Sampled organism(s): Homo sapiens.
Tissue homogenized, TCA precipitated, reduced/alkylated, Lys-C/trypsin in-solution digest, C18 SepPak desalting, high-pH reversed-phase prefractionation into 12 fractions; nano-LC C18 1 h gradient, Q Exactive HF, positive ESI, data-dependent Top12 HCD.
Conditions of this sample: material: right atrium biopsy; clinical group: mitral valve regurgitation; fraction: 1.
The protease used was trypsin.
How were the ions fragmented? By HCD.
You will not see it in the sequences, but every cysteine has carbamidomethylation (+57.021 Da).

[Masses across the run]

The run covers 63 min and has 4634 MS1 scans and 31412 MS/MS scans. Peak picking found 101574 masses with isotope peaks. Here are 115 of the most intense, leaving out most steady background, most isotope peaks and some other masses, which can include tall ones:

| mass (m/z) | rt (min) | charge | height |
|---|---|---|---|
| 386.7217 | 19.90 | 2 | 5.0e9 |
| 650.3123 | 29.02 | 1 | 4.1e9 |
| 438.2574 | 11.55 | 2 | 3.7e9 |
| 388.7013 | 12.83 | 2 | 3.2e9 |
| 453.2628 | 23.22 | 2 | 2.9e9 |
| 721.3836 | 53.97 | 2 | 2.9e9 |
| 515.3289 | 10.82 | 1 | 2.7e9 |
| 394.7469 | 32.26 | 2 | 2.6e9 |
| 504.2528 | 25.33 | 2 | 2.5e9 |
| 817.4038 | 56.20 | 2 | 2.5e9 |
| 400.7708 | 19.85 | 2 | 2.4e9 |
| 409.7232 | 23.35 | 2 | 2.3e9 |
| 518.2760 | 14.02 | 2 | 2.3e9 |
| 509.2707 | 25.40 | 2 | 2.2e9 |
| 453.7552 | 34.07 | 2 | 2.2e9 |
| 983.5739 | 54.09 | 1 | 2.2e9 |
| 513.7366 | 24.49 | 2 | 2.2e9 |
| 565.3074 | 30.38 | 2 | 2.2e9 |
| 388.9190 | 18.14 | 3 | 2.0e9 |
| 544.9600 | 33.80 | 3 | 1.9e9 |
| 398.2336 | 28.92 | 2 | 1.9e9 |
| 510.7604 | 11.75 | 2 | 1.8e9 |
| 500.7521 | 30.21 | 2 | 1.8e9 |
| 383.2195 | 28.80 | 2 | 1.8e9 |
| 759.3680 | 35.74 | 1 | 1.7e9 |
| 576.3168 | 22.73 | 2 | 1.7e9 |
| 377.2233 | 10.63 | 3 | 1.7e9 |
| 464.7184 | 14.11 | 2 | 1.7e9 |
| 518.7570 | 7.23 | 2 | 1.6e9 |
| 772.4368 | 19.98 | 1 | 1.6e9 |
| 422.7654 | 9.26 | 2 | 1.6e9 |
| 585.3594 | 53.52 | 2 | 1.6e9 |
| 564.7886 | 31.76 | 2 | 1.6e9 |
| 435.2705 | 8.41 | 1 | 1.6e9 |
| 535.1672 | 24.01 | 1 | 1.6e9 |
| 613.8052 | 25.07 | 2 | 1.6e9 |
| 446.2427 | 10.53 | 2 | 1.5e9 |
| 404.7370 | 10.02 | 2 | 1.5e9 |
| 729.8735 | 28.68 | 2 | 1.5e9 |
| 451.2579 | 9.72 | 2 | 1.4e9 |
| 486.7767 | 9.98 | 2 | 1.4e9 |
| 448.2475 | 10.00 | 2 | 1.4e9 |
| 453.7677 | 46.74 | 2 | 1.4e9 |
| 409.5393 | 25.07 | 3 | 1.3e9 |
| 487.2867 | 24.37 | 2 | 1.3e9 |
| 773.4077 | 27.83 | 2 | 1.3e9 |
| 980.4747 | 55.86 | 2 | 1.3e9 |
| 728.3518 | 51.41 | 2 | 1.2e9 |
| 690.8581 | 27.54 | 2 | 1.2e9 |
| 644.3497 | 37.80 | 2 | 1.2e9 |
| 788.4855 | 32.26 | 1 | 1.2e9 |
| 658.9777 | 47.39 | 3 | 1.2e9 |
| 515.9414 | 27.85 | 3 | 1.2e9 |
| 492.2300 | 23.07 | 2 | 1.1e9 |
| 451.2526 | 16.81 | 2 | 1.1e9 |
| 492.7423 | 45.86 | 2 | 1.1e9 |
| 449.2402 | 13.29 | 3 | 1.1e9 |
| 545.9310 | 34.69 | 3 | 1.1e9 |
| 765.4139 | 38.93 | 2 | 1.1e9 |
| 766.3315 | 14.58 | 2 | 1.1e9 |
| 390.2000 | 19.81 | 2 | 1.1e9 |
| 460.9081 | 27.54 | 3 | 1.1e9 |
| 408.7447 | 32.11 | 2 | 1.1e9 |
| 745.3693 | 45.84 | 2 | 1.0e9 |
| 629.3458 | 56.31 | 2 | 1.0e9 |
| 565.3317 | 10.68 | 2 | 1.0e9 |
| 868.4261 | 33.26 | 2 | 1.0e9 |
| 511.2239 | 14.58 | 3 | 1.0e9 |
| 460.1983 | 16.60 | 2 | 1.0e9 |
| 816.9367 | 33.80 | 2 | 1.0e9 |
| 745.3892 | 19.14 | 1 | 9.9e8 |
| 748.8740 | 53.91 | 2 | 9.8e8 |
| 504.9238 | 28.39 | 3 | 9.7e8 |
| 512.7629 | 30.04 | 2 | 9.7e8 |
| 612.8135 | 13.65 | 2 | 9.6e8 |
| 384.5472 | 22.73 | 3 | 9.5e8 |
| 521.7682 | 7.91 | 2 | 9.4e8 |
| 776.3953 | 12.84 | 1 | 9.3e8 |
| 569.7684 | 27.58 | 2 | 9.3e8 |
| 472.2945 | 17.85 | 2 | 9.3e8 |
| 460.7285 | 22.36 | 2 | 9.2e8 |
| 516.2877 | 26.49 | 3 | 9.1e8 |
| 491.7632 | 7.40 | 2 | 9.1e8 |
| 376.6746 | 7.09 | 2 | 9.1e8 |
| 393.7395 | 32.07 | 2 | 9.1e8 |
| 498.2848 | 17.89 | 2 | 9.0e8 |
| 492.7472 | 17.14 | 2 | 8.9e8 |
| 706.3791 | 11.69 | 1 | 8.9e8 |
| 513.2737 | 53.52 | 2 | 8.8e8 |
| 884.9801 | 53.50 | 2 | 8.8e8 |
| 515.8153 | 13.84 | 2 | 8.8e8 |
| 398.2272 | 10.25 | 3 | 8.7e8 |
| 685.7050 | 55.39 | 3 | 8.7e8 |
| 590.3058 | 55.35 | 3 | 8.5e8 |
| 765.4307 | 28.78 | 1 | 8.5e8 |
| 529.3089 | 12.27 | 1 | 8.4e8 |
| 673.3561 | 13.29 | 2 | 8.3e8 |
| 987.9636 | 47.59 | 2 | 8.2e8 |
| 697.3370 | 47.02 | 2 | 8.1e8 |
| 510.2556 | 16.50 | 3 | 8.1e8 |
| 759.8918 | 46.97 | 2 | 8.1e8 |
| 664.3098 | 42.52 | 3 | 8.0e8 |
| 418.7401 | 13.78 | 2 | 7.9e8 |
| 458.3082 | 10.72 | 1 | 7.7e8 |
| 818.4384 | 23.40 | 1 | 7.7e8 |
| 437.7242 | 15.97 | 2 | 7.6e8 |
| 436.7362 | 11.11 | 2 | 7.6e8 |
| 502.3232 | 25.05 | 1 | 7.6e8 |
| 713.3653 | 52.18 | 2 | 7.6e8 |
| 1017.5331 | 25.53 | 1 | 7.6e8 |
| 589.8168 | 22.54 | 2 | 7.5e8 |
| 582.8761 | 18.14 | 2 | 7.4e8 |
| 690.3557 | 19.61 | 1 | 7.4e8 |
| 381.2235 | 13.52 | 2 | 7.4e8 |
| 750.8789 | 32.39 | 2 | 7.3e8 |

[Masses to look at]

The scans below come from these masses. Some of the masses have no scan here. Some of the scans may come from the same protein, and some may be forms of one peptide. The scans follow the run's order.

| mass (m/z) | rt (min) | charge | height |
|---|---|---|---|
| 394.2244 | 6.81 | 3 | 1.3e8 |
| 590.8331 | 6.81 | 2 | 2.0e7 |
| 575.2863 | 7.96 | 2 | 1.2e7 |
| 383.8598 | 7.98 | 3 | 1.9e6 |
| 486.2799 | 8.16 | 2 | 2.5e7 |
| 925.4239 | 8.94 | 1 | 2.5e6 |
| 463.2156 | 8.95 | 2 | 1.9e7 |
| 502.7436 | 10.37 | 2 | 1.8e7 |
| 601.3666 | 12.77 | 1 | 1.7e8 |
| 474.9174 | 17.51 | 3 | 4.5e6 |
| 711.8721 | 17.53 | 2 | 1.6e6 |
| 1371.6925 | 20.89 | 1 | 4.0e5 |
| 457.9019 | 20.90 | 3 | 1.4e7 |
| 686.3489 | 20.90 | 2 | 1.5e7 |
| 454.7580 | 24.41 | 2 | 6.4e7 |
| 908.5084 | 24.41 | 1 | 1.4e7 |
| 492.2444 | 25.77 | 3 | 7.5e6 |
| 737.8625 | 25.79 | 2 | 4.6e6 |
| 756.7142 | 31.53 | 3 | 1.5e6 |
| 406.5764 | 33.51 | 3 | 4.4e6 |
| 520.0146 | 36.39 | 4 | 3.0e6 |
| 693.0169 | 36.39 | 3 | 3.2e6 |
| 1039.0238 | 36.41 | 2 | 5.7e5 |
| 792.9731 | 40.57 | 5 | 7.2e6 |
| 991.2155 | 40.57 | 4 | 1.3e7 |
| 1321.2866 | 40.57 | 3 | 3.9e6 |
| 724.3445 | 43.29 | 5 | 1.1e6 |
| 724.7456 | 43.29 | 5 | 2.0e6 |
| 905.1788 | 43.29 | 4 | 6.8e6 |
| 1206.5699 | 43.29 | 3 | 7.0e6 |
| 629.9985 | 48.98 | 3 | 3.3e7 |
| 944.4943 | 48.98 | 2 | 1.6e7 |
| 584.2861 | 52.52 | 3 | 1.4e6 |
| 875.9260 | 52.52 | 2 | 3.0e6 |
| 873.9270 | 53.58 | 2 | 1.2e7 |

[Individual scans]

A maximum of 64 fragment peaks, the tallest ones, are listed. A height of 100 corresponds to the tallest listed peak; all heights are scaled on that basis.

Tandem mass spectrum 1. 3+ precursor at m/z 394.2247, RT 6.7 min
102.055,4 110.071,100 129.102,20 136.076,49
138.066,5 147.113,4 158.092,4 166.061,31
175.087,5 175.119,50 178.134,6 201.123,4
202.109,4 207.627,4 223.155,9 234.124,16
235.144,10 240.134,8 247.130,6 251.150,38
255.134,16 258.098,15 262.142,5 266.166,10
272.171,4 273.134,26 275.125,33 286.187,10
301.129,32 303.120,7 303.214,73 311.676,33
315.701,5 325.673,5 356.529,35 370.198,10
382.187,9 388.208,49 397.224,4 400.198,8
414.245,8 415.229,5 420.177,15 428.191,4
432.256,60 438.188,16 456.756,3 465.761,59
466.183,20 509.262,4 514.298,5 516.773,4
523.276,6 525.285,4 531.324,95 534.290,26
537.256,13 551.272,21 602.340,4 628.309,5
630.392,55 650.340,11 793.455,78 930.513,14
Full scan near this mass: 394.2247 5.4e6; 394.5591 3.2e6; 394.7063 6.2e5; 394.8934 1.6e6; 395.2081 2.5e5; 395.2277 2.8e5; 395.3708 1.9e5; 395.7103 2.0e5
Proposed peptides:
1. IHHYVVEKR - 0.99
Protein: Titin (TTN, Q8WZ42)
Interpreted peaks:
y(1) 175.119
y(2) 303.214
y(3) 432.256
y(4) 531.324
y(4)++ 266.166
y(5) 630.392
y(5)++ 315.701
y(6) 793.455
y(7) 930.513
y(7)++ 465.761
y(8)++ 534.290
y(8)+++ 356.529
b(2) 251.150
b(3) 388.208
b(4) 551.272
b(5) 650.340
b(5)++ 325.673
y(1)-NH3 158.092
y(2)-NH3 286.187
y(3)-H2O 414.245
y(3)-NH3 415.229
y(3)-H2O++ 207.627
y(4)-NH3 514.298
y(7)-H2O++ 456.756
y(8)-H2O++ 525.285
b(3)-H2O 370.198
a(2) 223.155
a(4) 523.276
int HH-CO 247.130
int HY-CO 273.134
int HH 275.125
int HY 301.129
int HYV 400.198
int HHY 438.188
int HHYV 537.256
imm(E) 102.055
imm(H) 110.071
imm(Y) 136.076

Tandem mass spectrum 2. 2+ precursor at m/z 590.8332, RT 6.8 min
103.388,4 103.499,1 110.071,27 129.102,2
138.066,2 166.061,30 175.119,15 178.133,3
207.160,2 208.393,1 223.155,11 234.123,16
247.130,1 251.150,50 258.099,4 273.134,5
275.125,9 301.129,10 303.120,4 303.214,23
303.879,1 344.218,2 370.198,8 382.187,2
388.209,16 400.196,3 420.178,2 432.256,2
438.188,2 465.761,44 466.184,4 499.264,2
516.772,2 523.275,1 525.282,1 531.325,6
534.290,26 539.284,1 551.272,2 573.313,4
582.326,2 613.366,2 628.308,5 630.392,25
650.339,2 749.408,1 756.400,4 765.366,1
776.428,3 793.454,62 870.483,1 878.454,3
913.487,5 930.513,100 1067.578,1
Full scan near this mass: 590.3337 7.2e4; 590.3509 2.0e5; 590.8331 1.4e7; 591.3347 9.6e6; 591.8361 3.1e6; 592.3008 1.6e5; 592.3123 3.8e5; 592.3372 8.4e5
The same neutral mass as scan 1, at another charge and at about the same time. Shared peaks include that scan's y(2), y(3), y(4), y(5), y(6), y(7), y(7)++ and y(8)++.
Proposed peptides:
1. IHHYVVEKR - 0.99
Protein: Titin (TTN, Q8WZ42)
Interpreted peaks:
y(1) 175.119
y(2) 303.214
y(3) 432.256
y(4) 531.325
y(5) 630.392
y(6) 793.454
y(7) 930.513
y(7)++ 465.761
y(8) 1067.578
y(8)++ 534.290
b(2) 251.150
b(3) 388.209
b(4) 551.272
b(5) 650.339
b(6) 749.408
b(7) 878.454
y(5)-NH3 613.366
y(6)-NH3 776.428
y(7)-NH3 913.487
y(8)-H2O++ 525.282
b(3)-H2O 370.198
a(2) 223.155
a(4) 523.275
int HH-CO 247.130
int HY-CO 273.134
int HH 275.125
int HY 301.129
int HYV 400.196
int HHY 438.188
int HYVV 499.264
imm(H) 110.071

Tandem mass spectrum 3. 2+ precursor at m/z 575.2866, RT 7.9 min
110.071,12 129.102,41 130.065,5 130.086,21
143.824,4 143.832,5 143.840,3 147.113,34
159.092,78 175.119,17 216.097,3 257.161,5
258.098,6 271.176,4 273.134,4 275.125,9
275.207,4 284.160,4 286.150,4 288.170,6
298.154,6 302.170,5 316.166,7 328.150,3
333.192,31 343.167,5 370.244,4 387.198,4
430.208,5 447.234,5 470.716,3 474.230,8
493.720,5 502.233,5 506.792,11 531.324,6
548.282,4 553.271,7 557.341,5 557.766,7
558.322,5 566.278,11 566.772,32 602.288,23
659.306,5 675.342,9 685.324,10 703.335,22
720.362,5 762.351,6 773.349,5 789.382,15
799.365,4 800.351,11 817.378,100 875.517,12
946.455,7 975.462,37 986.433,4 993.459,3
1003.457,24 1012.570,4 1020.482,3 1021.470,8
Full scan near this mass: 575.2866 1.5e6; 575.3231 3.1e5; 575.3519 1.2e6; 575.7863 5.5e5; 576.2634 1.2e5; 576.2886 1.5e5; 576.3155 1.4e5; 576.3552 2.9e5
Proposed peptides:
1. RETSQTNWK - 0.99
Protein: Titin (TTN, Q8WZ42)
Interpreted peaks:
y(1) 147.113
y(2) 333.192
y(3) 447.234
y(4) 548.282
y(8) 993.459
b(2) 286.150
b(3) 387.198
b(4) 474.230
b(5) 602.288
b(6) 703.335
b(7) 817.378
b(8) 1003.457
b(8)++ 502.233
y(1)-H2O 129.102
y(1)-NH3 130.086
y(2)-NH3 316.166
y(3)-NH3 430.208
b(6)-H2O 685.324
b(6)-H2O++ 343.167
b(7)-H2O 799.365
b(7)-NH3 800.351
b(8)-NH3 986.433
b(8)-NH3++ 493.720
a(6) 675.342
a(7) 789.382
a(8) 975.462
precursor-H2O++ 566.278
precursor-NH3++ 566.772
int SQ 216.097
imm(W) 159.092

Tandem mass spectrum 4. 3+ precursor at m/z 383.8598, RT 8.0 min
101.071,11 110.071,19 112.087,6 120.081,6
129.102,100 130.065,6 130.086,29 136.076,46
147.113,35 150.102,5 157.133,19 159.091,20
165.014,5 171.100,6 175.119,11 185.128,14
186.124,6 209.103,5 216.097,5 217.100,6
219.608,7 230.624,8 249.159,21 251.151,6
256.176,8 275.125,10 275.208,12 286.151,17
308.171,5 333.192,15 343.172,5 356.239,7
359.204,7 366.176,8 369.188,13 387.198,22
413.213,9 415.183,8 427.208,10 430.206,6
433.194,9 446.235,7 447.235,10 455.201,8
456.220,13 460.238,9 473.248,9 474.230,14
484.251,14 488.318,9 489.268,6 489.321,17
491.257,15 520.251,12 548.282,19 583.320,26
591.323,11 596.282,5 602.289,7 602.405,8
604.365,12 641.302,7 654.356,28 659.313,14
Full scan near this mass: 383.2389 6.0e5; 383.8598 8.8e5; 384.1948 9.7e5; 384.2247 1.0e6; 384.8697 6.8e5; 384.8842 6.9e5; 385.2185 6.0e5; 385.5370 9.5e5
Same neutral mass as scan 3, at another charge and at about the same time. The peaks in common include that scan's b(2), b(3), b(4), b(5), y(1), y(2), y(3) and y(4).
Proposed peptides:
1. RETSQTNWK - 0.99
Protein: Titin (TTN, Q8WZ42)
Interpreted peaks:
y(1) 147.113
y(2) 333.192
y(3) 447.235
y(4) 548.282
b(2) 286.151
b(3) 387.198
b(4) 474.230
b(5) 602.289
y(1)-H2O 129.102
y(1)-NH3 130.086
y(3)-NH3 430.206
y(5)-NH3 659.313
b(3)-H2O 369.188
b(4)-H2O 456.220
a(3) 359.204
a(4) 446.235
imm(Q) 101.071
imm(R-NH3) 112.087
imm(W) 159.091

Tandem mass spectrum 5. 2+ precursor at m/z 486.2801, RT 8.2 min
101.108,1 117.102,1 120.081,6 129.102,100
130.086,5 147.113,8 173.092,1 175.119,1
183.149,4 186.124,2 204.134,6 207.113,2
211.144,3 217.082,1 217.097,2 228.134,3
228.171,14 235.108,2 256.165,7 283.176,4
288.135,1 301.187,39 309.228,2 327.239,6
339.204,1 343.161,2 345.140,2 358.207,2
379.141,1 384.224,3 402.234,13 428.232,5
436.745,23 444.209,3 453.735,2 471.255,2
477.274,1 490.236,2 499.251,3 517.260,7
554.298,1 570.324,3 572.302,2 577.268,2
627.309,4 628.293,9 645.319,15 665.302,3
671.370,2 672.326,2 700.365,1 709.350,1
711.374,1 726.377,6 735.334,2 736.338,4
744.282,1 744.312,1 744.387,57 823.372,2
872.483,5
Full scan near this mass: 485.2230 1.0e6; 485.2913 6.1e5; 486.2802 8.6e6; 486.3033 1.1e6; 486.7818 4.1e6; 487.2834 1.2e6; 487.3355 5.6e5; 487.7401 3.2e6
Proposed peptides:
1. VKVQDTPGK - 0.99
Protein: Titin (TTN, Q8WZ42)
Interpreted peaks:
y(1) 147.113
y(2) 204.134
y(3) 301.187
y(4) 402.234
y(5) 517.260
y(6) 645.319
y(7) 744.387
y(8) 872.483
y(8)++ 436.745
b(2) 228.171
b(3) 327.239
b(5) 570.324
b(6) 671.370
y(1)-H2O 129.102
y(1)-NH3 130.086
y(2)-H2O 186.124
y(3)-H2O 283.176
y(4)-H2O 384.224
y(5)-H2O 499.251
y(6)-H2O 627.309
y(6)-NH3 628.293
y(7)-H2O 726.377
y(8)-NH3++ 428.232
b(2)-NH3 211.144
b(3)-H2O 309.228
precursor-H2O++ 477.274
int DT 217.082
int VQ 228.134
int VQD 343.161
int QDT 345.140
int VQDT 444.209
int KVQD 471.255
imm(K) 101.108

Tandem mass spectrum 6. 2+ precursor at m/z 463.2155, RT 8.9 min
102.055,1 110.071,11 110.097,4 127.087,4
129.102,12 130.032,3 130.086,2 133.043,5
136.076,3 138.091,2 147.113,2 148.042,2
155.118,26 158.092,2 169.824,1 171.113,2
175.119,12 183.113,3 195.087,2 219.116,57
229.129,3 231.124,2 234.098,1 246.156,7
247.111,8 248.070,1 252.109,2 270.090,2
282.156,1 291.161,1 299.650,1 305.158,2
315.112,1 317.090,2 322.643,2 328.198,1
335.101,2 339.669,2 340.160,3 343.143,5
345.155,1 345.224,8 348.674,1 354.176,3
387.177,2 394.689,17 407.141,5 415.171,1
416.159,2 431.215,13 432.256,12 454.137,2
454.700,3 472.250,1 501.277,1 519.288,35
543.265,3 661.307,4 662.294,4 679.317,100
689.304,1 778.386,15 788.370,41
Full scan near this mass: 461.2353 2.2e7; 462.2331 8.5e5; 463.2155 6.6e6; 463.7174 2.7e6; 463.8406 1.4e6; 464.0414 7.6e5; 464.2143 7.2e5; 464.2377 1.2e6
Proposed peptides:
1. M[Oxidation]VCSSVAR - 0.99
Protein: Titin (TTN, Q8WZ42)
Interpreted peaks:
y(1) 175.119
y(2) 246.156
y(3) 345.224
y(4) 432.256
y(5) 519.288
y(6) 679.317
y(6)++ 340.160
y(7) 778.386
b(2) 247.111
b(3) 407.141
y(1)-NH3 158.092
y(2)-NH3 229.129
y(3)-NH3 328.198
y(5)-H2O 501.277
y(6)-H2O 661.307
y(6)-NH3 662.294
b(2)-CH4SO 183.113
b(3)-CH4SO 343.143
a(2) 219.116
precursor-CH4SO++ 431.215
precursor-NH3++ 454.700
int VA 171.113
int CS 248.070
int CSS-H2O 317.090
int CSS 335.101
imm(C(cam)) 133.043

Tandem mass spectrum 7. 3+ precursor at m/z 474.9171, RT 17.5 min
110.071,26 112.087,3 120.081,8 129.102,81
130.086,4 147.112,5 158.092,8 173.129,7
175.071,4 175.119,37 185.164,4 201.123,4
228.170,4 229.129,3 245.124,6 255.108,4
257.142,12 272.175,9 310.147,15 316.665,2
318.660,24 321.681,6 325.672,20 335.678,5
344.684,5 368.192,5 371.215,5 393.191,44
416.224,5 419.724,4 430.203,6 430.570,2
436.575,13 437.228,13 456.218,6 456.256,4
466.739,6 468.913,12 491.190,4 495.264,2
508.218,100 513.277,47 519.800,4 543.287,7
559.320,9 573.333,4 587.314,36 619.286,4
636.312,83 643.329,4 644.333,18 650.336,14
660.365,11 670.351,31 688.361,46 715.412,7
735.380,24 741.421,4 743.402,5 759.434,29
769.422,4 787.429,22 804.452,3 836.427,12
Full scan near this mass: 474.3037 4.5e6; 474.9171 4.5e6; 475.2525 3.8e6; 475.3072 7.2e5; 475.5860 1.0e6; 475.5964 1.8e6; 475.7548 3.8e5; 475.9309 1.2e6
Proposed peptides:
1. DRTTLTVKDSMR - 0.99
Protein: Titin (TTN, Q8WZ42)
Interpreted peaks:
y(1) 175.119
y(3) 393.191
y(4) 508.218
y(5) 636.312
y(5)++ 318.660
y(6) 735.380
y(6)++ 368.192
y(7) 836.427
y(11)+++ 436.575
b(5) 587.314
b(6) 688.361
b(6)++ 344.684
b(7) 787.429
y(1)-NH3 158.092
y(4)-NH3 491.190
y(5)-NH3 619.286
y(5)-NH3++ 310.147
b(2)-NH3 255.108
b(4)-H2O 456.218
b(6)-H2O 670.351
b(6)-H2O++ 335.678
b(7)-H2O 769.422
a(5) 559.320
a(6) 660.365
a(7) 759.434
precursor-H2O+++ 468.913
int TV-CO 173.129
int TV 201.123
int VK 228.170
imm(R-NH3) 112.087

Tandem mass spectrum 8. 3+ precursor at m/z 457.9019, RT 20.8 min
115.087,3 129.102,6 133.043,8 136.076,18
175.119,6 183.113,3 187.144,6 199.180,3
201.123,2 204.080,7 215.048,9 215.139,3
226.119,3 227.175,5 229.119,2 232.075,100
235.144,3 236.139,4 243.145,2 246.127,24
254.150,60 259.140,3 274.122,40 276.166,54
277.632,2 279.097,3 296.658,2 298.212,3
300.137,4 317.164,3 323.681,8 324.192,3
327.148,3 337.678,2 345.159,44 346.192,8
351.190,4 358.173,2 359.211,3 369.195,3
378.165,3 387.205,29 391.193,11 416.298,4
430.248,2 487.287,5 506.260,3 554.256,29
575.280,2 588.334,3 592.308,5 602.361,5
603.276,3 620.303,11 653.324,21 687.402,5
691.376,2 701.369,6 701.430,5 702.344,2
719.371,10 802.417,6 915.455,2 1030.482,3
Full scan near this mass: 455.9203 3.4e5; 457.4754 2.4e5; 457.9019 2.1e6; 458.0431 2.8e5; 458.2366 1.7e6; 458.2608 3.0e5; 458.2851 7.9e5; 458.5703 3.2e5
Proposed peptides:
1. VNKDYVVYDTR - 0.99
Protein: Titin (TTN, Q8WZ42)
Interpreted peaks:
y(1) 175.119
y(2) 276.166
y(3) 391.193
y(4) 554.256
y(4)++ 277.632
y(5) 653.324
y(7) 915.455
y(8) 1030.482
b(5) 620.303
b(6) 719.371
y(2)-NH3 259.140
b(5)-NH3 603.276
b(6)-NH3 702.344
a(5) 592.308
a(6) 691.376
int NKD 358.173
int DYV 378.165
int KDYV 506.260
imm(Y) 136.076

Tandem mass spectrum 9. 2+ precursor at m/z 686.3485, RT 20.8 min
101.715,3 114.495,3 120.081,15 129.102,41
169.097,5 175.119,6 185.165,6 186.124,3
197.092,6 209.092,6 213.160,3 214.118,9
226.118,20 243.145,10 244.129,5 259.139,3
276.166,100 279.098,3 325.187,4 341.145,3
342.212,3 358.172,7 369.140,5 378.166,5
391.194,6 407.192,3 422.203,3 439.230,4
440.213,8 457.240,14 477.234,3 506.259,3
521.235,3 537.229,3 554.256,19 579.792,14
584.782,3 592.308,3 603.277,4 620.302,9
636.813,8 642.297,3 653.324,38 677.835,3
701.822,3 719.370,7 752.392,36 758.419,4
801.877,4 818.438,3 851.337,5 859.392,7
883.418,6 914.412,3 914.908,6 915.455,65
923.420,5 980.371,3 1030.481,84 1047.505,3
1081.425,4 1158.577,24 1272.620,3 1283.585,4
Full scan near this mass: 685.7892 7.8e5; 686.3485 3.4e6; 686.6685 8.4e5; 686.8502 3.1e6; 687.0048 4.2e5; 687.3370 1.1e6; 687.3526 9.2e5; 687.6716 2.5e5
Same neutral mass as scan 8, at another charge and at about the same time. The peaks in common include that scan's b(6), y(1), y(2), y(3), y(4), y(5), y(7) and y(8).
Proposed peptides:
1. VNKDYVVYDTR - 0.99
Protein: Titin (TTN, Q8WZ42)
Interpreted peaks:
y(1) 175.119
y(2) 276.166
y(3) 391.194
y(4) 554.256
y(5) 653.324
y(6) 752.392
y(7) 915.455
y(8) 1030.481
y(9) 1158.577
y(9)++ 579.792
y(10) 1272.620
y(10)++ 636.813
b(2) 214.118
b(3) 342.212
b(4) 457.240
b(5) 620.302
b(6) 719.370
b(7) 818.438
y(2)-NH3 259.139
y(4)-NH3 537.229
b(2)-NH3 197.092
b(3)-NH3 325.187
b(4)-H2O 439.230
b(4)-NH3 440.213
b(5)-NH3 603.277
a(2) 186.124
a(5) 592.308
precursor-NH3++ 677.835
int NK 243.145
int KD 244.129
int DY 279.098
int NKD 358.172
int DYV 378.166
int KDY 407.192
int DYVV 477.234
int KDYV 506.259
int NKDY 521.235

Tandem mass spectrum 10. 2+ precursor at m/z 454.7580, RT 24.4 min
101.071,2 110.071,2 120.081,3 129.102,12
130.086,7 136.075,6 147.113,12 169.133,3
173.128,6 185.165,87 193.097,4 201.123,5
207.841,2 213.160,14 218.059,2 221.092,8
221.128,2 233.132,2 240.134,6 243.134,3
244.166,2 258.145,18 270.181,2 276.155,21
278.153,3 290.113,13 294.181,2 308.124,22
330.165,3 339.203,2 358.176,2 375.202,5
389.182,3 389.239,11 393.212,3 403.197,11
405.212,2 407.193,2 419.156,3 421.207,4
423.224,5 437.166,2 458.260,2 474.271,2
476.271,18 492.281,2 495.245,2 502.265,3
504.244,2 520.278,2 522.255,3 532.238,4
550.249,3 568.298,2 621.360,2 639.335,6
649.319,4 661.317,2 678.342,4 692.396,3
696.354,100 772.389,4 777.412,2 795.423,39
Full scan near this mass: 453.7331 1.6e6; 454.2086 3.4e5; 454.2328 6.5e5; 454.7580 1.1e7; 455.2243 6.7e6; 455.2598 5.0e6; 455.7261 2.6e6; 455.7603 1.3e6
Proposed peptides:
1. IVGYSIEK - 0.99
Protein: Titin (TTN, Q8WZ42)
Interpreted peaks:
y(1) 147.113
y(2) 276.155
y(3) 389.239
y(4) 476.271
y(5) 639.335
y(6) 696.354
y(7) 795.423
b(2) 213.160
b(3) 270.181
b(5) 520.278
y(1)-H2O 129.102
y(1)-NH3 130.086
y(2)-H2O 258.145
y(4)-H2O 458.260
y(6)-H2O 678.342
y(7)-H2O 777.412
b(5)-H2O 502.265
a(2) 185.165
a(5) 492.281
int SI-CO 173.128
int GY-CO 193.097
int SI 201.123
int GY 221.092
int IE 243.134
int GYS-H2O 290.113
int GYS 308.124
int SIE 330.165
int VGYS 407.193
int GYSI 421.207
imm(Y) 136.075

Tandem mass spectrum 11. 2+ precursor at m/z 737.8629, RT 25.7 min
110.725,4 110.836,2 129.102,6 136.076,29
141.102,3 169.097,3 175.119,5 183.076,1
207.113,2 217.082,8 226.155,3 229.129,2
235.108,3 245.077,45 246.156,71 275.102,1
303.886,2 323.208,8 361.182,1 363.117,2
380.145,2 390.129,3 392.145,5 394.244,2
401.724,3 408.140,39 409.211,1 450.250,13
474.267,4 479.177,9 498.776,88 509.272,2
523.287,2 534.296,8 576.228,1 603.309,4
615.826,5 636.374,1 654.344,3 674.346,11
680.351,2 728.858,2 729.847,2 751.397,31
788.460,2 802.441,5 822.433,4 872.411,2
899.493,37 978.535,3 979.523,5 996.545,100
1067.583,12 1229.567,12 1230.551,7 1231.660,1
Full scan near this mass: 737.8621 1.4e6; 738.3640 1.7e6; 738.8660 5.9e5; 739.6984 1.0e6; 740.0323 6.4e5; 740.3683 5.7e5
Proposed peptides:
1. DEYAPPKAELDAR - 0.99
Protein: Titin (TTN, Q8WZ42)
Interpreted peaks:
y(1) 175.119
y(2) 246.156
y(3) 361.182
y(4) 474.267
y(5) 603.309
y(6) 674.346
y(7) 802.441
y(7)++ 401.724
y(8) 899.493
y(8)++ 450.250
y(9) 996.545
y(9)++ 498.776
y(10) 1067.583
y(10)++ 534.296
y(11)++ 615.826
y(12)++ 680.351
b(2) 245.077
b(3) 408.140
b(4) 479.177
b(5) 576.228
b(8) 872.411
b(11) 1229.567
y(2)-NH3 229.129
y(9)-H2O 978.535
y(9)-NH3 979.523
b(3)-H2O 390.129
a(2) 217.082
a(3) 380.145
precursor-H2O++ 728.858
int AP-CO 141.102
int AP 169.097
int YA-CO 207.113
int PK 226.155
int YA 235.108
int PPK 323.208
int APPK 394.244
int PPKAE 523.287
int PPKAEL 636.374
int PKAELD 654.344
imm(Y) 136.076

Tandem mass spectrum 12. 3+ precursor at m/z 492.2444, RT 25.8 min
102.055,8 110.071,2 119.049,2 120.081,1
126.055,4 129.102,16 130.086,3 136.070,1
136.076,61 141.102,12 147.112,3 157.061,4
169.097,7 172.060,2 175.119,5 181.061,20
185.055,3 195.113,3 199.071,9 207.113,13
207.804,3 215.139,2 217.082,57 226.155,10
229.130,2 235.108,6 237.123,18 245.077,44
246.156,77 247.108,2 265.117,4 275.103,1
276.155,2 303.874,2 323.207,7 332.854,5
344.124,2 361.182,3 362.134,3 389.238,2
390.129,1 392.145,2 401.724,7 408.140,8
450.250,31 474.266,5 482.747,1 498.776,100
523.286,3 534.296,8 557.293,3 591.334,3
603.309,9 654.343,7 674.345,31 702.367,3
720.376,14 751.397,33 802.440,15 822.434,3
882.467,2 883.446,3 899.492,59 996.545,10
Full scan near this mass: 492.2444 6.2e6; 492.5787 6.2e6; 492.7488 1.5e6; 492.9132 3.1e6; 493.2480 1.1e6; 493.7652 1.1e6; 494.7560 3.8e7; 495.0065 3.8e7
Same neutral mass as scan 11, in a different charge state and at about the same time. Shared peaks include that scan's y(6), y(7), y(7)++, y(8), y(8)++, y(9), y(9)++ and y(10)++.
Proposed peptides:
1. DEYAPPKAELDAR - 0.99
Protein: Titin (TTN, Q8WZ42)
Interpreted peaks:
y(1) 175.119
y(2) 246.156
y(3) 361.182
y(4) 474.266
y(5) 603.309
y(6) 674.345
y(7) 802.440
y(7)++ 401.724
y(8) 899.492
y(8)++ 450.250
y(9) 996.545
y(9)++ 498.776
y(10)++ 534.296
b(2) 245.077
b(3) 408.140
y(2)-NH3 229.130
y(8)-NH3 882.467
b(3)-H2O 390.129
a(2) 217.082
int AP-CO 141.102
int AP 169.097
int PP 195.113
int YA-CO 207.113
int PK 226.155
int YA 235.108
int PPK 323.207
int PPKAE 523.286
int PKAELD 654.343
imm(E) 102.055
imm(Y) 136.076

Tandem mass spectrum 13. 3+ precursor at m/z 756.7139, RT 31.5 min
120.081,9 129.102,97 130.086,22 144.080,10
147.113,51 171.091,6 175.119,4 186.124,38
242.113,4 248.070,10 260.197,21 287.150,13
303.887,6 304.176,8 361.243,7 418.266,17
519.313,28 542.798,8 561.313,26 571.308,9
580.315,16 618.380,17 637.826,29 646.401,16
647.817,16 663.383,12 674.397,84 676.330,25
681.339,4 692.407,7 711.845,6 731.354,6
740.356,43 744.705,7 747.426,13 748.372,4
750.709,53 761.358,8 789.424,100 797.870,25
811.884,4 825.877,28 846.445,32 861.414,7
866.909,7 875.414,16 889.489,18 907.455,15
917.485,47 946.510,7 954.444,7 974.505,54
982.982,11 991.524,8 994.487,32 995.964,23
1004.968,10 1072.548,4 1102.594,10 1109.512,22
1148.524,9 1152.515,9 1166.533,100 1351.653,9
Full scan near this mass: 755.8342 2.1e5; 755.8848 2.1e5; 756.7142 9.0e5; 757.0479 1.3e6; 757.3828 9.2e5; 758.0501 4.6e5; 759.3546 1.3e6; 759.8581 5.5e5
Proposed peptides:
1. FRVSAIN[Deamidated]GAGKGDSCEVTGTIK - 0.99
Protein: Titin (TTN, Q8WZ42)
Interpreted peaks:
y(1) 147.113
y(2) 260.197
y(3) 361.243
y(4) 418.266
y(5) 519.313
y(6) 618.380
y(7) 747.426
y(8) 907.455
y(9) 994.487
y(10) 1109.512
y(11) 1166.533
y(12)++ 647.817
y(13) 1351.653
y(13)++ 676.330
y(14)++ 711.845
y(15)++ 740.356
y(16)++ 797.870
y(20)++ 982.982
b(2) 304.176
b(5) 561.313
b(6) 674.397
b(7) 789.424
b(8) 846.445
b(9) 917.485
b(10) 974.505
b(11) 1102.594
b(12)++ 580.315
b(13)++ 637.826
b(14)++ 681.339
b(15)++ 761.358
b(16)++ 825.877
b(17)++ 875.414
b(19)++ 954.444
b(20)++ 1004.968
y(1)-H2O 129.102
y(1)-NH3 130.086
y(11)-H2O 1148.524
y(15)-H2O++ 731.354
b(2)-NH3 287.150
b(2)-NH3++ 144.080
b(11)-H2O++ 542.798
b(12)-H2O++ 571.308
b(20)-H2O++ 995.964
a(6) 646.401
a(9) 889.489
a(10) 946.510
precursor-H2O+++ 750.709
int GK 186.124
int SC 248.070
imm(F) 120.081

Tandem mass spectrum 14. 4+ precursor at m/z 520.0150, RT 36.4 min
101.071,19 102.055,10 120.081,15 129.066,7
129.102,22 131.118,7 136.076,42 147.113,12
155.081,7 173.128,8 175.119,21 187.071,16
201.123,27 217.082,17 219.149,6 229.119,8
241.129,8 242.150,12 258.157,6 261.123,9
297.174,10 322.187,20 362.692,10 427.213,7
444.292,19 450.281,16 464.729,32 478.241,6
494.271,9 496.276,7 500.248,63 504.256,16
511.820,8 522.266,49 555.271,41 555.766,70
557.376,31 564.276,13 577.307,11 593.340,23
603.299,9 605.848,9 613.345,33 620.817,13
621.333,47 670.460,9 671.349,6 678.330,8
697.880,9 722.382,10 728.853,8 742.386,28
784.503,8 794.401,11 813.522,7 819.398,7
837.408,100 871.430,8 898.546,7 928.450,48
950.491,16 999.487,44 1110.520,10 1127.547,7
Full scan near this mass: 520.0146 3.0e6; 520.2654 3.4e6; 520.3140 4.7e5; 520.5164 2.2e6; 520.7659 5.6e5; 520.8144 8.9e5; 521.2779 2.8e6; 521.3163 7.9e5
Proposed peptides:
1. TRYTVTDLQAGEEYKFR - 0.99
Protein: Titin (TTN, Q8WZ42)
Interpreted peaks:
y(1) 175.119
y(2) 322.187
y(3) 450.281
y(4) 613.345
y(5) 742.386
y(6) 871.430
y(7) 928.450
y(7)++ 464.729
y(8) 999.487
y(8)++ 500.248
y(9) 1127.547
y(9)++ 564.276
y(10)++ 620.817
y(11)++ 678.330
y(12)++ 728.853
b(2) 258.157
b(4) 522.266
b(5) 621.333
b(6) 722.382
b(7) 837.408
b(8) 950.491
y(5)-H2O++ 362.692
y(6)-H2O++ 427.213
y(9)-NH3 1110.520
y(9)-H2O++ 555.271
y(9)-NH3++ 555.766
b(2)-NH3 241.129
b(4)-H2O 504.256
b(7)-H2O 819.398
a(4) 494.271
a(5) 593.340
int AG 129.066
int TV-CO 173.128
int GE 187.071
int TV 201.123
int TD 217.082
int DL 229.119
int LQ 242.150
imm(Q) 101.071
imm(E) 102.055
imm(F) 120.081
imm(Y) 136.076

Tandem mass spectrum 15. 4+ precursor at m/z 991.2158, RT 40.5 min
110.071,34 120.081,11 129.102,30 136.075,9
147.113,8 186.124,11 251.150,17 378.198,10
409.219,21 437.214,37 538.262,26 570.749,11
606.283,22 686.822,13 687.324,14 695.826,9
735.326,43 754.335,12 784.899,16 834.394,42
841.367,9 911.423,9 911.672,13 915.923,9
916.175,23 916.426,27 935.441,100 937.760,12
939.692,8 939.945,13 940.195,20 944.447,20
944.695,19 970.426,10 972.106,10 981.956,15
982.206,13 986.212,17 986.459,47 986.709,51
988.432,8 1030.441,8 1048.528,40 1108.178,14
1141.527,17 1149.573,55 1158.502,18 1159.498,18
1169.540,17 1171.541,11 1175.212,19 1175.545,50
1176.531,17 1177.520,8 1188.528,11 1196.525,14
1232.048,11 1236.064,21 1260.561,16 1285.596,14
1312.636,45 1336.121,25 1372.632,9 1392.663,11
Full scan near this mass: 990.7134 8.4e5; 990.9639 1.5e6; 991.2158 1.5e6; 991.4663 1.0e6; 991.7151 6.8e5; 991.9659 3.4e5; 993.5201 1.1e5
Proposed peptides:
1. ADIHTTDSFSTLTVENCNRNDAGKYTLTVENNSGSK as its M+2 isotope - 0.99
Protein: Titin (TTN, Q8WZ42)
Interpreted peaks:
y(1) 147.113
y(4) 378.198
y(6) 606.283
y(7) 735.326
y(8) 834.394
y(9) 935.441
y(10) 1048.528
y(11) 1149.573
y(12) 1312.636
y(15)++ 784.899
y(21)++ 1171.541
y(22)++ 1236.064
y(23)++ 1285.596
y(24)++ 1336.121
y(25)++ 1392.663
y(31)+++ 1141.527
y(32)+++ 1175.212
y(33)++++ 915.923
b(4) 437.214
b(5) 538.262
b(7) 754.335
b(8) 841.367
b(9) 988.432
b(13)++ 695.826
b(21)++ 1196.525
b(22)++ 1232.048
b(23)++ 1260.561
b(25)+++ 937.760
y(1)-H2O 129.102
b(9)-H2O 970.426
b(11)-H2O 1158.502
b(13)-H2O 1372.632
b(13)-H2O++ 686.822
a(4) 409.219
precursor-H2O++++ 986.212
precursor-NH3++++ 986.459
int GK 186.124
int IH 251.150
imm(H) 110.071
imm(F) 120.081
imm(Y) 136.075
b(13)-H2O++ isotope 687.324
y(33)++++ isotope 916.175
y(33)++++ 2nd isotope 916.426
precursor-NH3++++ isotope 986.709
b(11)-H2O isotope 1159.498
y(32)+++ isotope 1175.545

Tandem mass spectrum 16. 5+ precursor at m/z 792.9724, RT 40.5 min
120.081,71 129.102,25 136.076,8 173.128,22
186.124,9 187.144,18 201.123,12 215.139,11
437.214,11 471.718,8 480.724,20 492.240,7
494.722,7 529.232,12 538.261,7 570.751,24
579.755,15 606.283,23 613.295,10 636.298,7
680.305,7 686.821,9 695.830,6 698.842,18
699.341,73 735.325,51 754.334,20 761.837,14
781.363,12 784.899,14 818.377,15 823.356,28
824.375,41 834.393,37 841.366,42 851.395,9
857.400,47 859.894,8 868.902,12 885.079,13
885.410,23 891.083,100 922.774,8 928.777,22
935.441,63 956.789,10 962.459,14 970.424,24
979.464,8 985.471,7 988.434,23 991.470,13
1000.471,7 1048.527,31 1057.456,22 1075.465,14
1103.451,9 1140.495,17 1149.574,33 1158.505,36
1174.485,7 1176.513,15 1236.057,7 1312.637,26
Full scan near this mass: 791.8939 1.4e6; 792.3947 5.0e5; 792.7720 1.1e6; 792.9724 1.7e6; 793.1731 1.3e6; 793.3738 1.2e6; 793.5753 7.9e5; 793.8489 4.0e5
Proposed peptides:
1. ADIHTTDSFSTLTVENCNRNDAGKYTLTVENNSGSK as its M+1 isotope - 0.98
Protein: Titin (TTN, Q8WZ42)
Interpreted peaks:
y(5) 492.240
y(6) 606.283
y(7) 735.325
y(8) 834.393
y(9) 935.441
y(10) 1048.527
y(11) 1149.574
y(12) 1312.637
y(15)++ 784.899
y(21)+++ 781.363
y(22)++ 1236.057
y(22)+++ 824.375
y(23)+++ 857.400
y(24)+++ 891.083
y(25)+++ 928.777
y(26)+++ 962.459
y(27)+++ 991.470
b(4) 437.214
b(5) 538.261
b(7) 754.334
b(8) 841.366
b(9) 988.434
b(9)++ 494.722
b(10) 1075.465
b(11) 1176.513
b(13)++ 695.830
y(1)-H2O 129.102
b(8)-H2O 823.356
b(9)-H2O 970.424
b(10)-H2O 1057.456
b(10)-H2O++ 529.232
b(11)-H2O 1158.505
b(11)-H2O++ 579.755
b(12)-H2O++ 636.298
b(13)-H2O++ 686.821
int TV-CO 173.128
int GK 186.124
int TL-CO 187.144
int TV 201.123
int TL 215.139
imm(F) 120.081
imm(Y) 136.076

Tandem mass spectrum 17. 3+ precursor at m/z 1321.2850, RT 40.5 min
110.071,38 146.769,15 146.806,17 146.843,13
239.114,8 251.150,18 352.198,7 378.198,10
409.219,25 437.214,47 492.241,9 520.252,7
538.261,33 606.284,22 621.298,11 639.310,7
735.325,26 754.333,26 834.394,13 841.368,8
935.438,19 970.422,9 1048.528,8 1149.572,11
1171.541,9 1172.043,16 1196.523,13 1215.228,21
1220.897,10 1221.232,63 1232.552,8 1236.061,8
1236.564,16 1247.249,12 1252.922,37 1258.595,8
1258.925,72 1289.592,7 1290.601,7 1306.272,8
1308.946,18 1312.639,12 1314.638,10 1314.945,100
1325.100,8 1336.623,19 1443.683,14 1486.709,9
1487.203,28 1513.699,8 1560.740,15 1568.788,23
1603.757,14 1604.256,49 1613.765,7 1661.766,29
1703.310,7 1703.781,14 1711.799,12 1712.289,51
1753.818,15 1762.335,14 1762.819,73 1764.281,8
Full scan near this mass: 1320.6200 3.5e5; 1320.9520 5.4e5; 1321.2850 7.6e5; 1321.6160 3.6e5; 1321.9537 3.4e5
Proposed peptides:
1. ADIHTTDSFSTLTVENCN[Deamidated]RNDAGKYTLTVENNSGSK as its M+1 isotope - 0.30
2. ADIHTTDSFSTLTVENCNRN[Deamidated]DAGKYTLTVENNSGSK as its M+1 isotope - 0.30
3. ADIHTTDSFSTLTVEN[Deamidated]CNRNDAGKYTLTVENNSGSK as its M+1 isotope - 0.20
4. ADIHTTDSFSTLTVENCNRNDAGKYTLTVENNSGSK as its M+2 isotope - 0.05
Protein: Titin (TTN, Q8WZ42)
Interpreted peaks (best match):
y(4) 378.198
y(5) 492.241
y(6) 606.284
y(7) 735.325
y(8) 834.394
y(9) 935.438
y(10) 1048.528
y(11) 1149.572
y(12) 1312.639
y(15) 1568.788
y(21)++ 1172.043
y(22)++ 1236.564
y(24)++ 1336.623
y(26)++ 1443.683
y(27)++ 1487.203
y(28)++ 1560.740
y(29)++ 1604.256
y(30)++ 1661.766
y(31)++ 1712.289
y(32)++ 1762.819
y(33)+++ 1221.232
y(34)+++ 1258.925
b(4) 437.214
b(5) 538.261
b(6) 639.310
b(7) 754.333
b(8) 841.368
b(12) 1289.592
b(22)++ 1232.552
b(24)++ 1325.100
b(27)++ 1513.699
b(29)++ 1613.765
y(31)-H2O++ 1703.310
y(31)-NH3++ 1703.781
y(32)-H2O++ 1753.818
b(5)-H2O 520.252
b(6)-H2O 621.298
b(9)-H2O 970.422
a(4) 409.219
precursor-H2O+++ 1314.945
int HT 239.114
int IH 251.150
int IHT 352.198
imm(H) 110.071
b(12) isotope 1290.601

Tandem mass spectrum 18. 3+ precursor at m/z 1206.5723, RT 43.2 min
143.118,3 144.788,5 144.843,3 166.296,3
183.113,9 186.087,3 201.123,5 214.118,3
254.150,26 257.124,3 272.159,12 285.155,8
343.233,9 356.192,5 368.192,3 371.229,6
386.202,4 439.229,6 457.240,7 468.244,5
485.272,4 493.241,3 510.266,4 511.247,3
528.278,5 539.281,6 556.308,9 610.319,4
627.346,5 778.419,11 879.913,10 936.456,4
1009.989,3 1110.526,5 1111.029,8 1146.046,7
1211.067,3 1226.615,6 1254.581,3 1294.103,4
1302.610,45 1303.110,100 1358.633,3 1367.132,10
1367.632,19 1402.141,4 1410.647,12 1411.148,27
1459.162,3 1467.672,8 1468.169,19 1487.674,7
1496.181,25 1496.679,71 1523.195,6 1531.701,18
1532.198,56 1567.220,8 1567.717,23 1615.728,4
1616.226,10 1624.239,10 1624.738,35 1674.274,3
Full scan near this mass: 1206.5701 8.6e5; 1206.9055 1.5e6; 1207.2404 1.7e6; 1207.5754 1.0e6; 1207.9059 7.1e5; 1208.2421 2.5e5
Proposed peptides:
1. VTAVNAAGNSEPSEASNFISCREPSYTPGPPSAPR - 0.99
Protein: Titin (TTN, Q8WZ42)
Interpreted peaks:
y(8) 778.419
y(12) 1226.615
y(16)++ 879.913
y(17)++ 936.456
y(18)++ 1009.989
y(20)++ 1110.526
y(21)++ 1146.046
y(24)++ 1302.610
y(25)++ 1367.132
y(26)++ 1410.647
y(27)++ 1467.672
y(28)++ 1496.181
y(29)++ 1531.701
y(30)++ 1567.220
y(31)++ 1624.239
b(2) 201.123
b(3) 272.159
b(4) 371.229
b(5) 485.272
b(6) 556.308
b(7) 627.346
y(5)-NH3 510.266
y(24)-NH3++ 1294.103
y(26)-NH3++ 1402.141
y(27)-NH3++ 1459.162
y(28)-NH3++ 1487.674
y(29)-NH3++ 1523.195
y(31)-NH3++ 1615.728
b(2)-H2O 183.113
b(3)-H2O 254.150
b(5)-NH3 468.244
b(6)-NH3 539.281
b(7)-NH3 610.319
a(4) 343.233
int NA 186.087
int VN 214.118
int NAA 257.124
int AVN 285.155
int AVNA 356.192
int TAVN 386.202
y(20)++ isotope 1111.029
y(24)++ isotope 1303.110
y(25)++ isotope 1367.632
y(26)++ isotope 1411.148
y(27)++ isotope 1468.169
y(28)++ isotope 1496.679
y(29)++ isotope 1532.198
y(30)++ isotope 1567.717
y(31)-NH3++ isotope 1616.226
y(31)++ isotope 1624.738

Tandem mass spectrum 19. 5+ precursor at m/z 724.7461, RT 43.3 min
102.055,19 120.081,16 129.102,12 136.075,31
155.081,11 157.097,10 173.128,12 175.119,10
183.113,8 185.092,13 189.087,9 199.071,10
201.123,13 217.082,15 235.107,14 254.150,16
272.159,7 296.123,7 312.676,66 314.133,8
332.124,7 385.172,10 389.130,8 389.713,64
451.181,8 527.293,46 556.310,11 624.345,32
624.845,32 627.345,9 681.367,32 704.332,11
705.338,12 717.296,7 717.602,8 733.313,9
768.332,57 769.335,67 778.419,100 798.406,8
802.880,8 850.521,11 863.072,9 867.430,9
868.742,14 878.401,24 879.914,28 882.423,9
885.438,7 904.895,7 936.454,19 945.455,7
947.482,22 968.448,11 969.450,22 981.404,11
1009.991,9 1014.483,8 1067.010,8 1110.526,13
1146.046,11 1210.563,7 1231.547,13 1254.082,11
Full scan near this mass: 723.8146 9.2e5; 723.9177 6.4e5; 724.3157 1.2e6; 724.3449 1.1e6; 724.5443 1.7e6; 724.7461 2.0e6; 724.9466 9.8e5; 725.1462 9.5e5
Proposed peptides:
1. VTAVNAAGNSEPSEASNFISCREPSYTPGPPSAPR as its M+2 isotope - 0.99
Protein: Titin (TTN, Q8WZ42)
Interpreted peaks:
y(1) 175.119
y(5) 527.293
y(6) 624.345
y(6)++ 312.676
y(7) 681.367
y(8) 778.419
y(8)++ 389.713
y(16)++ 879.914
y(17)++ 936.454
y(18)++ 1009.991
y(19)++ 1067.010
y(20)++ 1110.526
y(21)++ 1146.046
y(22)++ 1210.563
y(23)++ 1254.082
y(24)+++ 868.742
b(2) 201.123
b(3) 272.159
b(6) 556.310
b(7) 627.345
b(9) 798.406
b(10) 885.438
b(11) 1014.483
b(2)-H2O 183.113
b(3)-H2O 254.150
b(10)-H2O 867.430
a(2) 173.128
int PG 155.081
int PS-CO 157.097
int PS 185.092
int SE-CO 189.087
int SE-H2O 199.071
int SE 217.082
int SEP-H2O 296.123
int SEP 314.133
int PSEA 385.172
imm(E) 102.055
imm(F) 120.081
imm(Y) 136.075

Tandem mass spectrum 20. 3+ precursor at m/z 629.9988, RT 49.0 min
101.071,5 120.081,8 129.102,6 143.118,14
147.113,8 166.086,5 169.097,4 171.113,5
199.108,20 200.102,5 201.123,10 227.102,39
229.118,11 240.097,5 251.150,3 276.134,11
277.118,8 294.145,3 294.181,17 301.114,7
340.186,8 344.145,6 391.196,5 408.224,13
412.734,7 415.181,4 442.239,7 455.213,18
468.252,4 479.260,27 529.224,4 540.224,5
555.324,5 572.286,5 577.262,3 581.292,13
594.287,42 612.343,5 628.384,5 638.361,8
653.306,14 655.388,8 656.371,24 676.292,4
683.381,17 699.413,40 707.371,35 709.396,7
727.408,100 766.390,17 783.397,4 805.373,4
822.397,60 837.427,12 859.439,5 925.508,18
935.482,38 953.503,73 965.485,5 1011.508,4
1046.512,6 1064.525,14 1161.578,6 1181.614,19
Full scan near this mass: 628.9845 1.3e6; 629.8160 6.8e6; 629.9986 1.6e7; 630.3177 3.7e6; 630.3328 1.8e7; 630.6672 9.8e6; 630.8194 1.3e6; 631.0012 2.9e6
Proposed peptides:
1. AVDRLTAPELDIDANFK - 0.99
Protein: Titin (TTN, Q8WZ42)
Interpreted peaks:
y(1) 147.113
y(2) 294.181
y(3) 408.224
y(4) 479.260
y(5) 594.287
y(6) 707.371
y(7) 822.397
y(8) 935.482
y(9) 1064.525
y(10) 1161.578
y(10)++ 581.292
y(15)++ 859.439
b(2) 171.113
b(4) 442.239
b(5) 555.324
b(6) 656.371
b(7) 727.408
b(8)++ 412.734
b(9) 953.503
b(11) 1181.614
y(1)-H2O 129.102
y(3)-NH3 391.196
y(5)-NH3 577.262
y(7)-NH3 805.373
y(9)-H2O 1046.512
y(10)-H2O++ 572.286
b(6)-H2O 638.361
b(7)-H2O 709.396
a(2) 143.118
a(7) 699.413
a(9) 925.508
int AP 169.097
int PE-CO 199.108
int LD-CO 201.123
int PE 227.102
int LD 229.118
int DAN 301.114
int PEL 340.186
int DID 344.145
int DIDA 415.181
int PELD 455.213
imm(F) 120.081

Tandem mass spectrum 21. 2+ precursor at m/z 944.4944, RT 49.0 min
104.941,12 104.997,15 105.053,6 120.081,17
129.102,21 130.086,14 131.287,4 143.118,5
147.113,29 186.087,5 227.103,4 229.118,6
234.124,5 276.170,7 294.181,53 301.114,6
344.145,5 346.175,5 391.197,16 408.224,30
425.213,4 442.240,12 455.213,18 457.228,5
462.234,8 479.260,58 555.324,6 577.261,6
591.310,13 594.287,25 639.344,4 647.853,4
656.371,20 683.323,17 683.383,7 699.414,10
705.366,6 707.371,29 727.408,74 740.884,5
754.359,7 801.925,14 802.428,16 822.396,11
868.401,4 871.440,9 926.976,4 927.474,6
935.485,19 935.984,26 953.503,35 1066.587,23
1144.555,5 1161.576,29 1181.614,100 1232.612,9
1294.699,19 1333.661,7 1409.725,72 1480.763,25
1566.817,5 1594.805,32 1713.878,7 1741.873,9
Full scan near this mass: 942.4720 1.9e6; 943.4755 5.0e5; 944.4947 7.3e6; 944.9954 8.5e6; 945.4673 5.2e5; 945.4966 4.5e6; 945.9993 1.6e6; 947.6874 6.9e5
The same neutral mass as scan 20, in a different charge state and at about the same time. Recurring here: that scan's y(2), y(3), y(4), y(5), y(6), y(7), y(8) and y(10).
Proposed peptides:
1. AVDRLTAPELDIDANFK - 0.99
Protein: Titin (TTN, Q8WZ42)
Interpreted peaks:
y(1) 147.113
y(2) 294.181
y(3) 408.224
y(4) 479.260
y(5) 594.287
y(6) 707.371
y(7) 822.396
y(8) 935.485
y(10) 1161.576
y(11) 1232.612
y(12) 1333.661
y(14)++ 801.925
b(4) 442.240
b(5) 555.324
b(6) 656.371
b(7) 727.408
b(9) 953.503
b(10) 1066.587
b(11) 1181.614
b(11)++ 591.310
b(12) 1294.699
b(12)++ 647.853
b(13) 1409.725
b(13)++ 705.366
b(14) 1480.763
b(14)++ 740.884
b(15) 1594.805
b(16) 1741.873
b(16)++ 871.440
y(1)-H2O 129.102
y(1)-NH3 130.086
y(2)-H2O 276.170
y(3)-NH3 391.197
y(4)-NH3 462.234
y(5)-NH3 577.261
y(10)-NH3 1144.555
b(4)-NH3 425.213
b(6)-NH3 639.344
a(2) 143.118
a(7) 699.414
a(15) 1566.817
a(16) 1713.878
precursor-NH3++ 935.984
int AN 186.087
int PE 227.103
int LD 229.118
int DAN 301.114
int DID 344.145
int PELD 455.213
int LDID 457.228
int PELDID 683.323
imm(F) 120.081
y(14)++ isotope 802.428

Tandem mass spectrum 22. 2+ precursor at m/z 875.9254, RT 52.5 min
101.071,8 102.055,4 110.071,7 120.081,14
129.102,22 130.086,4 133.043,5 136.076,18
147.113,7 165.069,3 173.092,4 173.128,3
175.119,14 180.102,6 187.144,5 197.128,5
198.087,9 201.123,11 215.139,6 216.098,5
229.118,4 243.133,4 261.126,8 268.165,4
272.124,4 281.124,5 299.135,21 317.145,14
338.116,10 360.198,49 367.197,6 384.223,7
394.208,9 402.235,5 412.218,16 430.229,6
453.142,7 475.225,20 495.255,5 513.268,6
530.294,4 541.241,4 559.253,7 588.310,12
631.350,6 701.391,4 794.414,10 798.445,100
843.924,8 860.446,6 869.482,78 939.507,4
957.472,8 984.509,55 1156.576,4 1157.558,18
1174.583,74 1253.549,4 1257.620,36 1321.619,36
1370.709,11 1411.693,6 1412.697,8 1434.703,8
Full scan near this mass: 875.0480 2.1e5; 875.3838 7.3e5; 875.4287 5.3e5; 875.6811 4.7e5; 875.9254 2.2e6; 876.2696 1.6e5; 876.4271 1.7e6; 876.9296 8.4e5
Proposed peptides:
1. GSATLM[Oxidation]W[Trp->Kynurenin]DAPLLDGGAR - 0.90
Protein: Titin (TTN, Q8WZ42)
Interpreted peaks:
y(1) 175.119
y(4) 360.198
y(5) 475.225
y(6) 588.310
y(7) 701.391
y(8) 798.445
y(9) 869.482
y(10) 984.509
y(11) 1174.583
y(12) 1321.619
y(13) 1434.703
b(3) 216.098
b(4) 317.145
b(5) 430.229
y(11)-H2O 1156.576
y(11)-NH3 1157.558
y(12)-CH4SO 1257.620
y(13)-CH4SO 1370.709
b(3)-H2O 198.087
b(4)-H2O 299.135
b(5)-H2O 412.218
b(6)-CH4SO 513.268
b(6)-H2O 559.253
a(5) 402.235
precursor-CH4SO++ 843.924
int AT 173.092
int TL-CO 187.144
int TL-H2O 197.128
int LD-CO 201.123
int TL 215.139
int LD 229.118
int LM[Oxidation] 261.126
int M[Oxidation]W[Trp->Kynurenin] 338.116
int M[Oxidation]W[Trp->Kynurenin]D 453.142

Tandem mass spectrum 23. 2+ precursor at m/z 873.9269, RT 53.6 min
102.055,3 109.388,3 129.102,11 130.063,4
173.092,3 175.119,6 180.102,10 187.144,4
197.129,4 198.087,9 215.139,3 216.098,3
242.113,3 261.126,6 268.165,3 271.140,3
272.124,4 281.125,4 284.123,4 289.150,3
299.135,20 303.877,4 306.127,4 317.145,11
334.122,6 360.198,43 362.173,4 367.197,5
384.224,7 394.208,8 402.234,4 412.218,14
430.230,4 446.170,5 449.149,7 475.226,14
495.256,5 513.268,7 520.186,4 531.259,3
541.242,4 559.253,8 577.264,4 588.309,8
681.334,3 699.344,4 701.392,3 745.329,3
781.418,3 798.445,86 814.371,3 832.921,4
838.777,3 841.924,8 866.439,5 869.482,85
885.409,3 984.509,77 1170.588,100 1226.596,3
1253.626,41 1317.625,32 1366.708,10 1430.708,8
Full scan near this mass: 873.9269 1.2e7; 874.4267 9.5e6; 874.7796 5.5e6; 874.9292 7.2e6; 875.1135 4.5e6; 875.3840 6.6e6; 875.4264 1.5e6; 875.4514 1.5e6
Relative to scan 22, the neutral mass is about 4.00 Da lighter. Shared peaks include that scan's y(1), y(4), y(5), y(6), y(7), y(8), y(9) and y(10). Moved by the same mass: that scan's y(11) to 1170.588, y(12) to 1317.625, y(13) to 1430.708.
Proposed peptides:
1. GSATLM[Oxidation]WDAPLLDGGAR - 0.99
Protein: Titin (TTN, Q8WZ42)
Interpreted peaks:
y(1) 175.119
y(4) 360.198
y(5) 475.226
y(6) 588.309
y(7) 701.392
y(8) 798.445
y(9) 869.482
y(10) 984.509
y(11) 1170.588
y(12) 1317.625
y(13) 1430.708
b(3) 216.098
b(4) 317.145
b(5) 430.230
b(6) 577.264
y(8)-NH3 781.418
y(12)-CH4SO 1253.626
y(13)-CH4SO 1366.708
b(3)-H2O 198.087
b(4)-H2O 299.135
b(5)-H2O 412.218
b(6)-CH4SO 513.268
b(6)-H2O 559.253
b(7)-CH4SO 699.344
b(7)-H2O 745.329
b(8)-CH4SO 814.371
b(9)-CH4SO 885.409
a(4) 289.150
a(5) 402.234
precursor-CH4SO++ 841.924
int AT 173.092
int TL-CO 187.144
int TL-H2O 197.129
int TL 215.139
int LM[Oxidation] 261.126
int DAP 284.123
int M[Oxidation]W-CO 306.127
int M[Oxidation]W 334.122
int TLM[Oxidation] 362.173
int M[Oxidation]WD 449.149
int M[Oxidation]WDA 520.186

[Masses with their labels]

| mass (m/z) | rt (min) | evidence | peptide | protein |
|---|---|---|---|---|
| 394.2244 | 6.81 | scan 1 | IHHYVVEKR | TTN |
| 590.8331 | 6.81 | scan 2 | IHHYVVEKR | TTN |
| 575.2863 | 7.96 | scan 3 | RETSQTNWK | TTN |
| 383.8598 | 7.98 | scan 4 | RETSQTNWK | TTN |
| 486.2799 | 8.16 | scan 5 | VKVQDTPGK | TTN |
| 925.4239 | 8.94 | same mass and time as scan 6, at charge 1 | M[Oxidation]VCSSVAR | TTN |
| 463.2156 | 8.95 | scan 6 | M[Oxidation]VCSSVAR | TTN |
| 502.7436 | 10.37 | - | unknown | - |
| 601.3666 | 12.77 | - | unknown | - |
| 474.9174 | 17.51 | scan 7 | DRTTLTVKDSMR | TTN |
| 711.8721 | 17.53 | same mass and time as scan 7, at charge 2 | DRTTLTVKDSMR | TTN |
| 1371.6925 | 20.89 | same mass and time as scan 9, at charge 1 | VNKDYVVYDTR | TTN |
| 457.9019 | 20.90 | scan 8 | VNKDYVVYDTR | TTN |
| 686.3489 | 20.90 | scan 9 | VNKDYVVYDTR | TTN |
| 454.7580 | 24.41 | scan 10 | IVGYSIEK | TTN |
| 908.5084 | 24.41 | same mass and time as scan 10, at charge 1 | IVGYSIEK | TTN |
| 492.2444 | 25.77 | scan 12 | DEYAPPKAELDAR | TTN |
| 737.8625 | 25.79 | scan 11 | DEYAPPKAELDAR | TTN |
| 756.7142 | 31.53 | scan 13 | FRVSAIN[Deamidated]GAGKGDSCEVTGTIK | TTN |
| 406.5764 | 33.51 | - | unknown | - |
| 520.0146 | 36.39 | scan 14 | TRYTVTDLQAGEEYKFR | TTN |
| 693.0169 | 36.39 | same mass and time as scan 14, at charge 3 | TRYTVTDLQAGEEYKFR | TTN |
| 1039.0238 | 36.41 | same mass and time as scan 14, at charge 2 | TRYTVTDLQAGEEYKFR | TTN |
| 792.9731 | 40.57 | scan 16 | ADIHTTDSFSTLTVENCNRNDAGKYTLTVENNSGSK as its M+1 isotope | TTN |
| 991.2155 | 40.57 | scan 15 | ADIHTTDSFSTLTVENCNRNDAGKYTLTVENNSGSK as its M+2 isotope | TTN |
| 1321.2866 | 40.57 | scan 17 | ADIHTTDSFSTLTVENCN[Deamidated]RNDAGKYTLTVENNSGSK as its M+1 isotope (uncertain) | TTN |
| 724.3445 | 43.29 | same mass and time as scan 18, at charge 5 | VTAVNAAGNSEPSEASNFISCREPSYTPGPPSAPR | TTN |
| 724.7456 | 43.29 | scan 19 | VTAVNAAGNSEPSEASNFISCREPSYTPGPPSAPR as its M+2 isotope | TTN |
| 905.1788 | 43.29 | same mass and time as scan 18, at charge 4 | VTAVNAAGNSEPSEASNFISCREPSYTPGPPSAPR | TTN |
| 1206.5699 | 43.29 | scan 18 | VTAVNAAGNSEPSEASNFISCREPSYTPGPPSAPR | TTN |
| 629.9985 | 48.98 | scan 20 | AVDRLTAPELDIDANFK | TTN |
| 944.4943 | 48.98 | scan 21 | AVDRLTAPELDIDANFK | TTN |
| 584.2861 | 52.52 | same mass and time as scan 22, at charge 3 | GSATLM[Oxidation]W[Trp->Kynurenin]DAPLLDGGAR | TTN |
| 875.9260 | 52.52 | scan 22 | GSATLM[Oxidation]W[Trp->Kynurenin]DAPLLDGGAR | TTN |
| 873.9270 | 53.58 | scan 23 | GSATLM[Oxidation]WDAPLLDGGAR | TTN |

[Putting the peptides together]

- Scans 1, 2, 3, 4, 5, 6, 7, 8, 9, 10, 11, 12, 13, 14, 15, 16, 17, 18, 19, 20, 21, 22 and 23: 14 peptides of Titin (TTN, Q8WZ42). These scans cover residues 28624-28640, 28813-28820, 28973-28981, 29238-29291, 29329-29364, 29390-29415, 29628-29639, 29966-29978, 30216-30226 and 30242-30276 of its 34350 residues.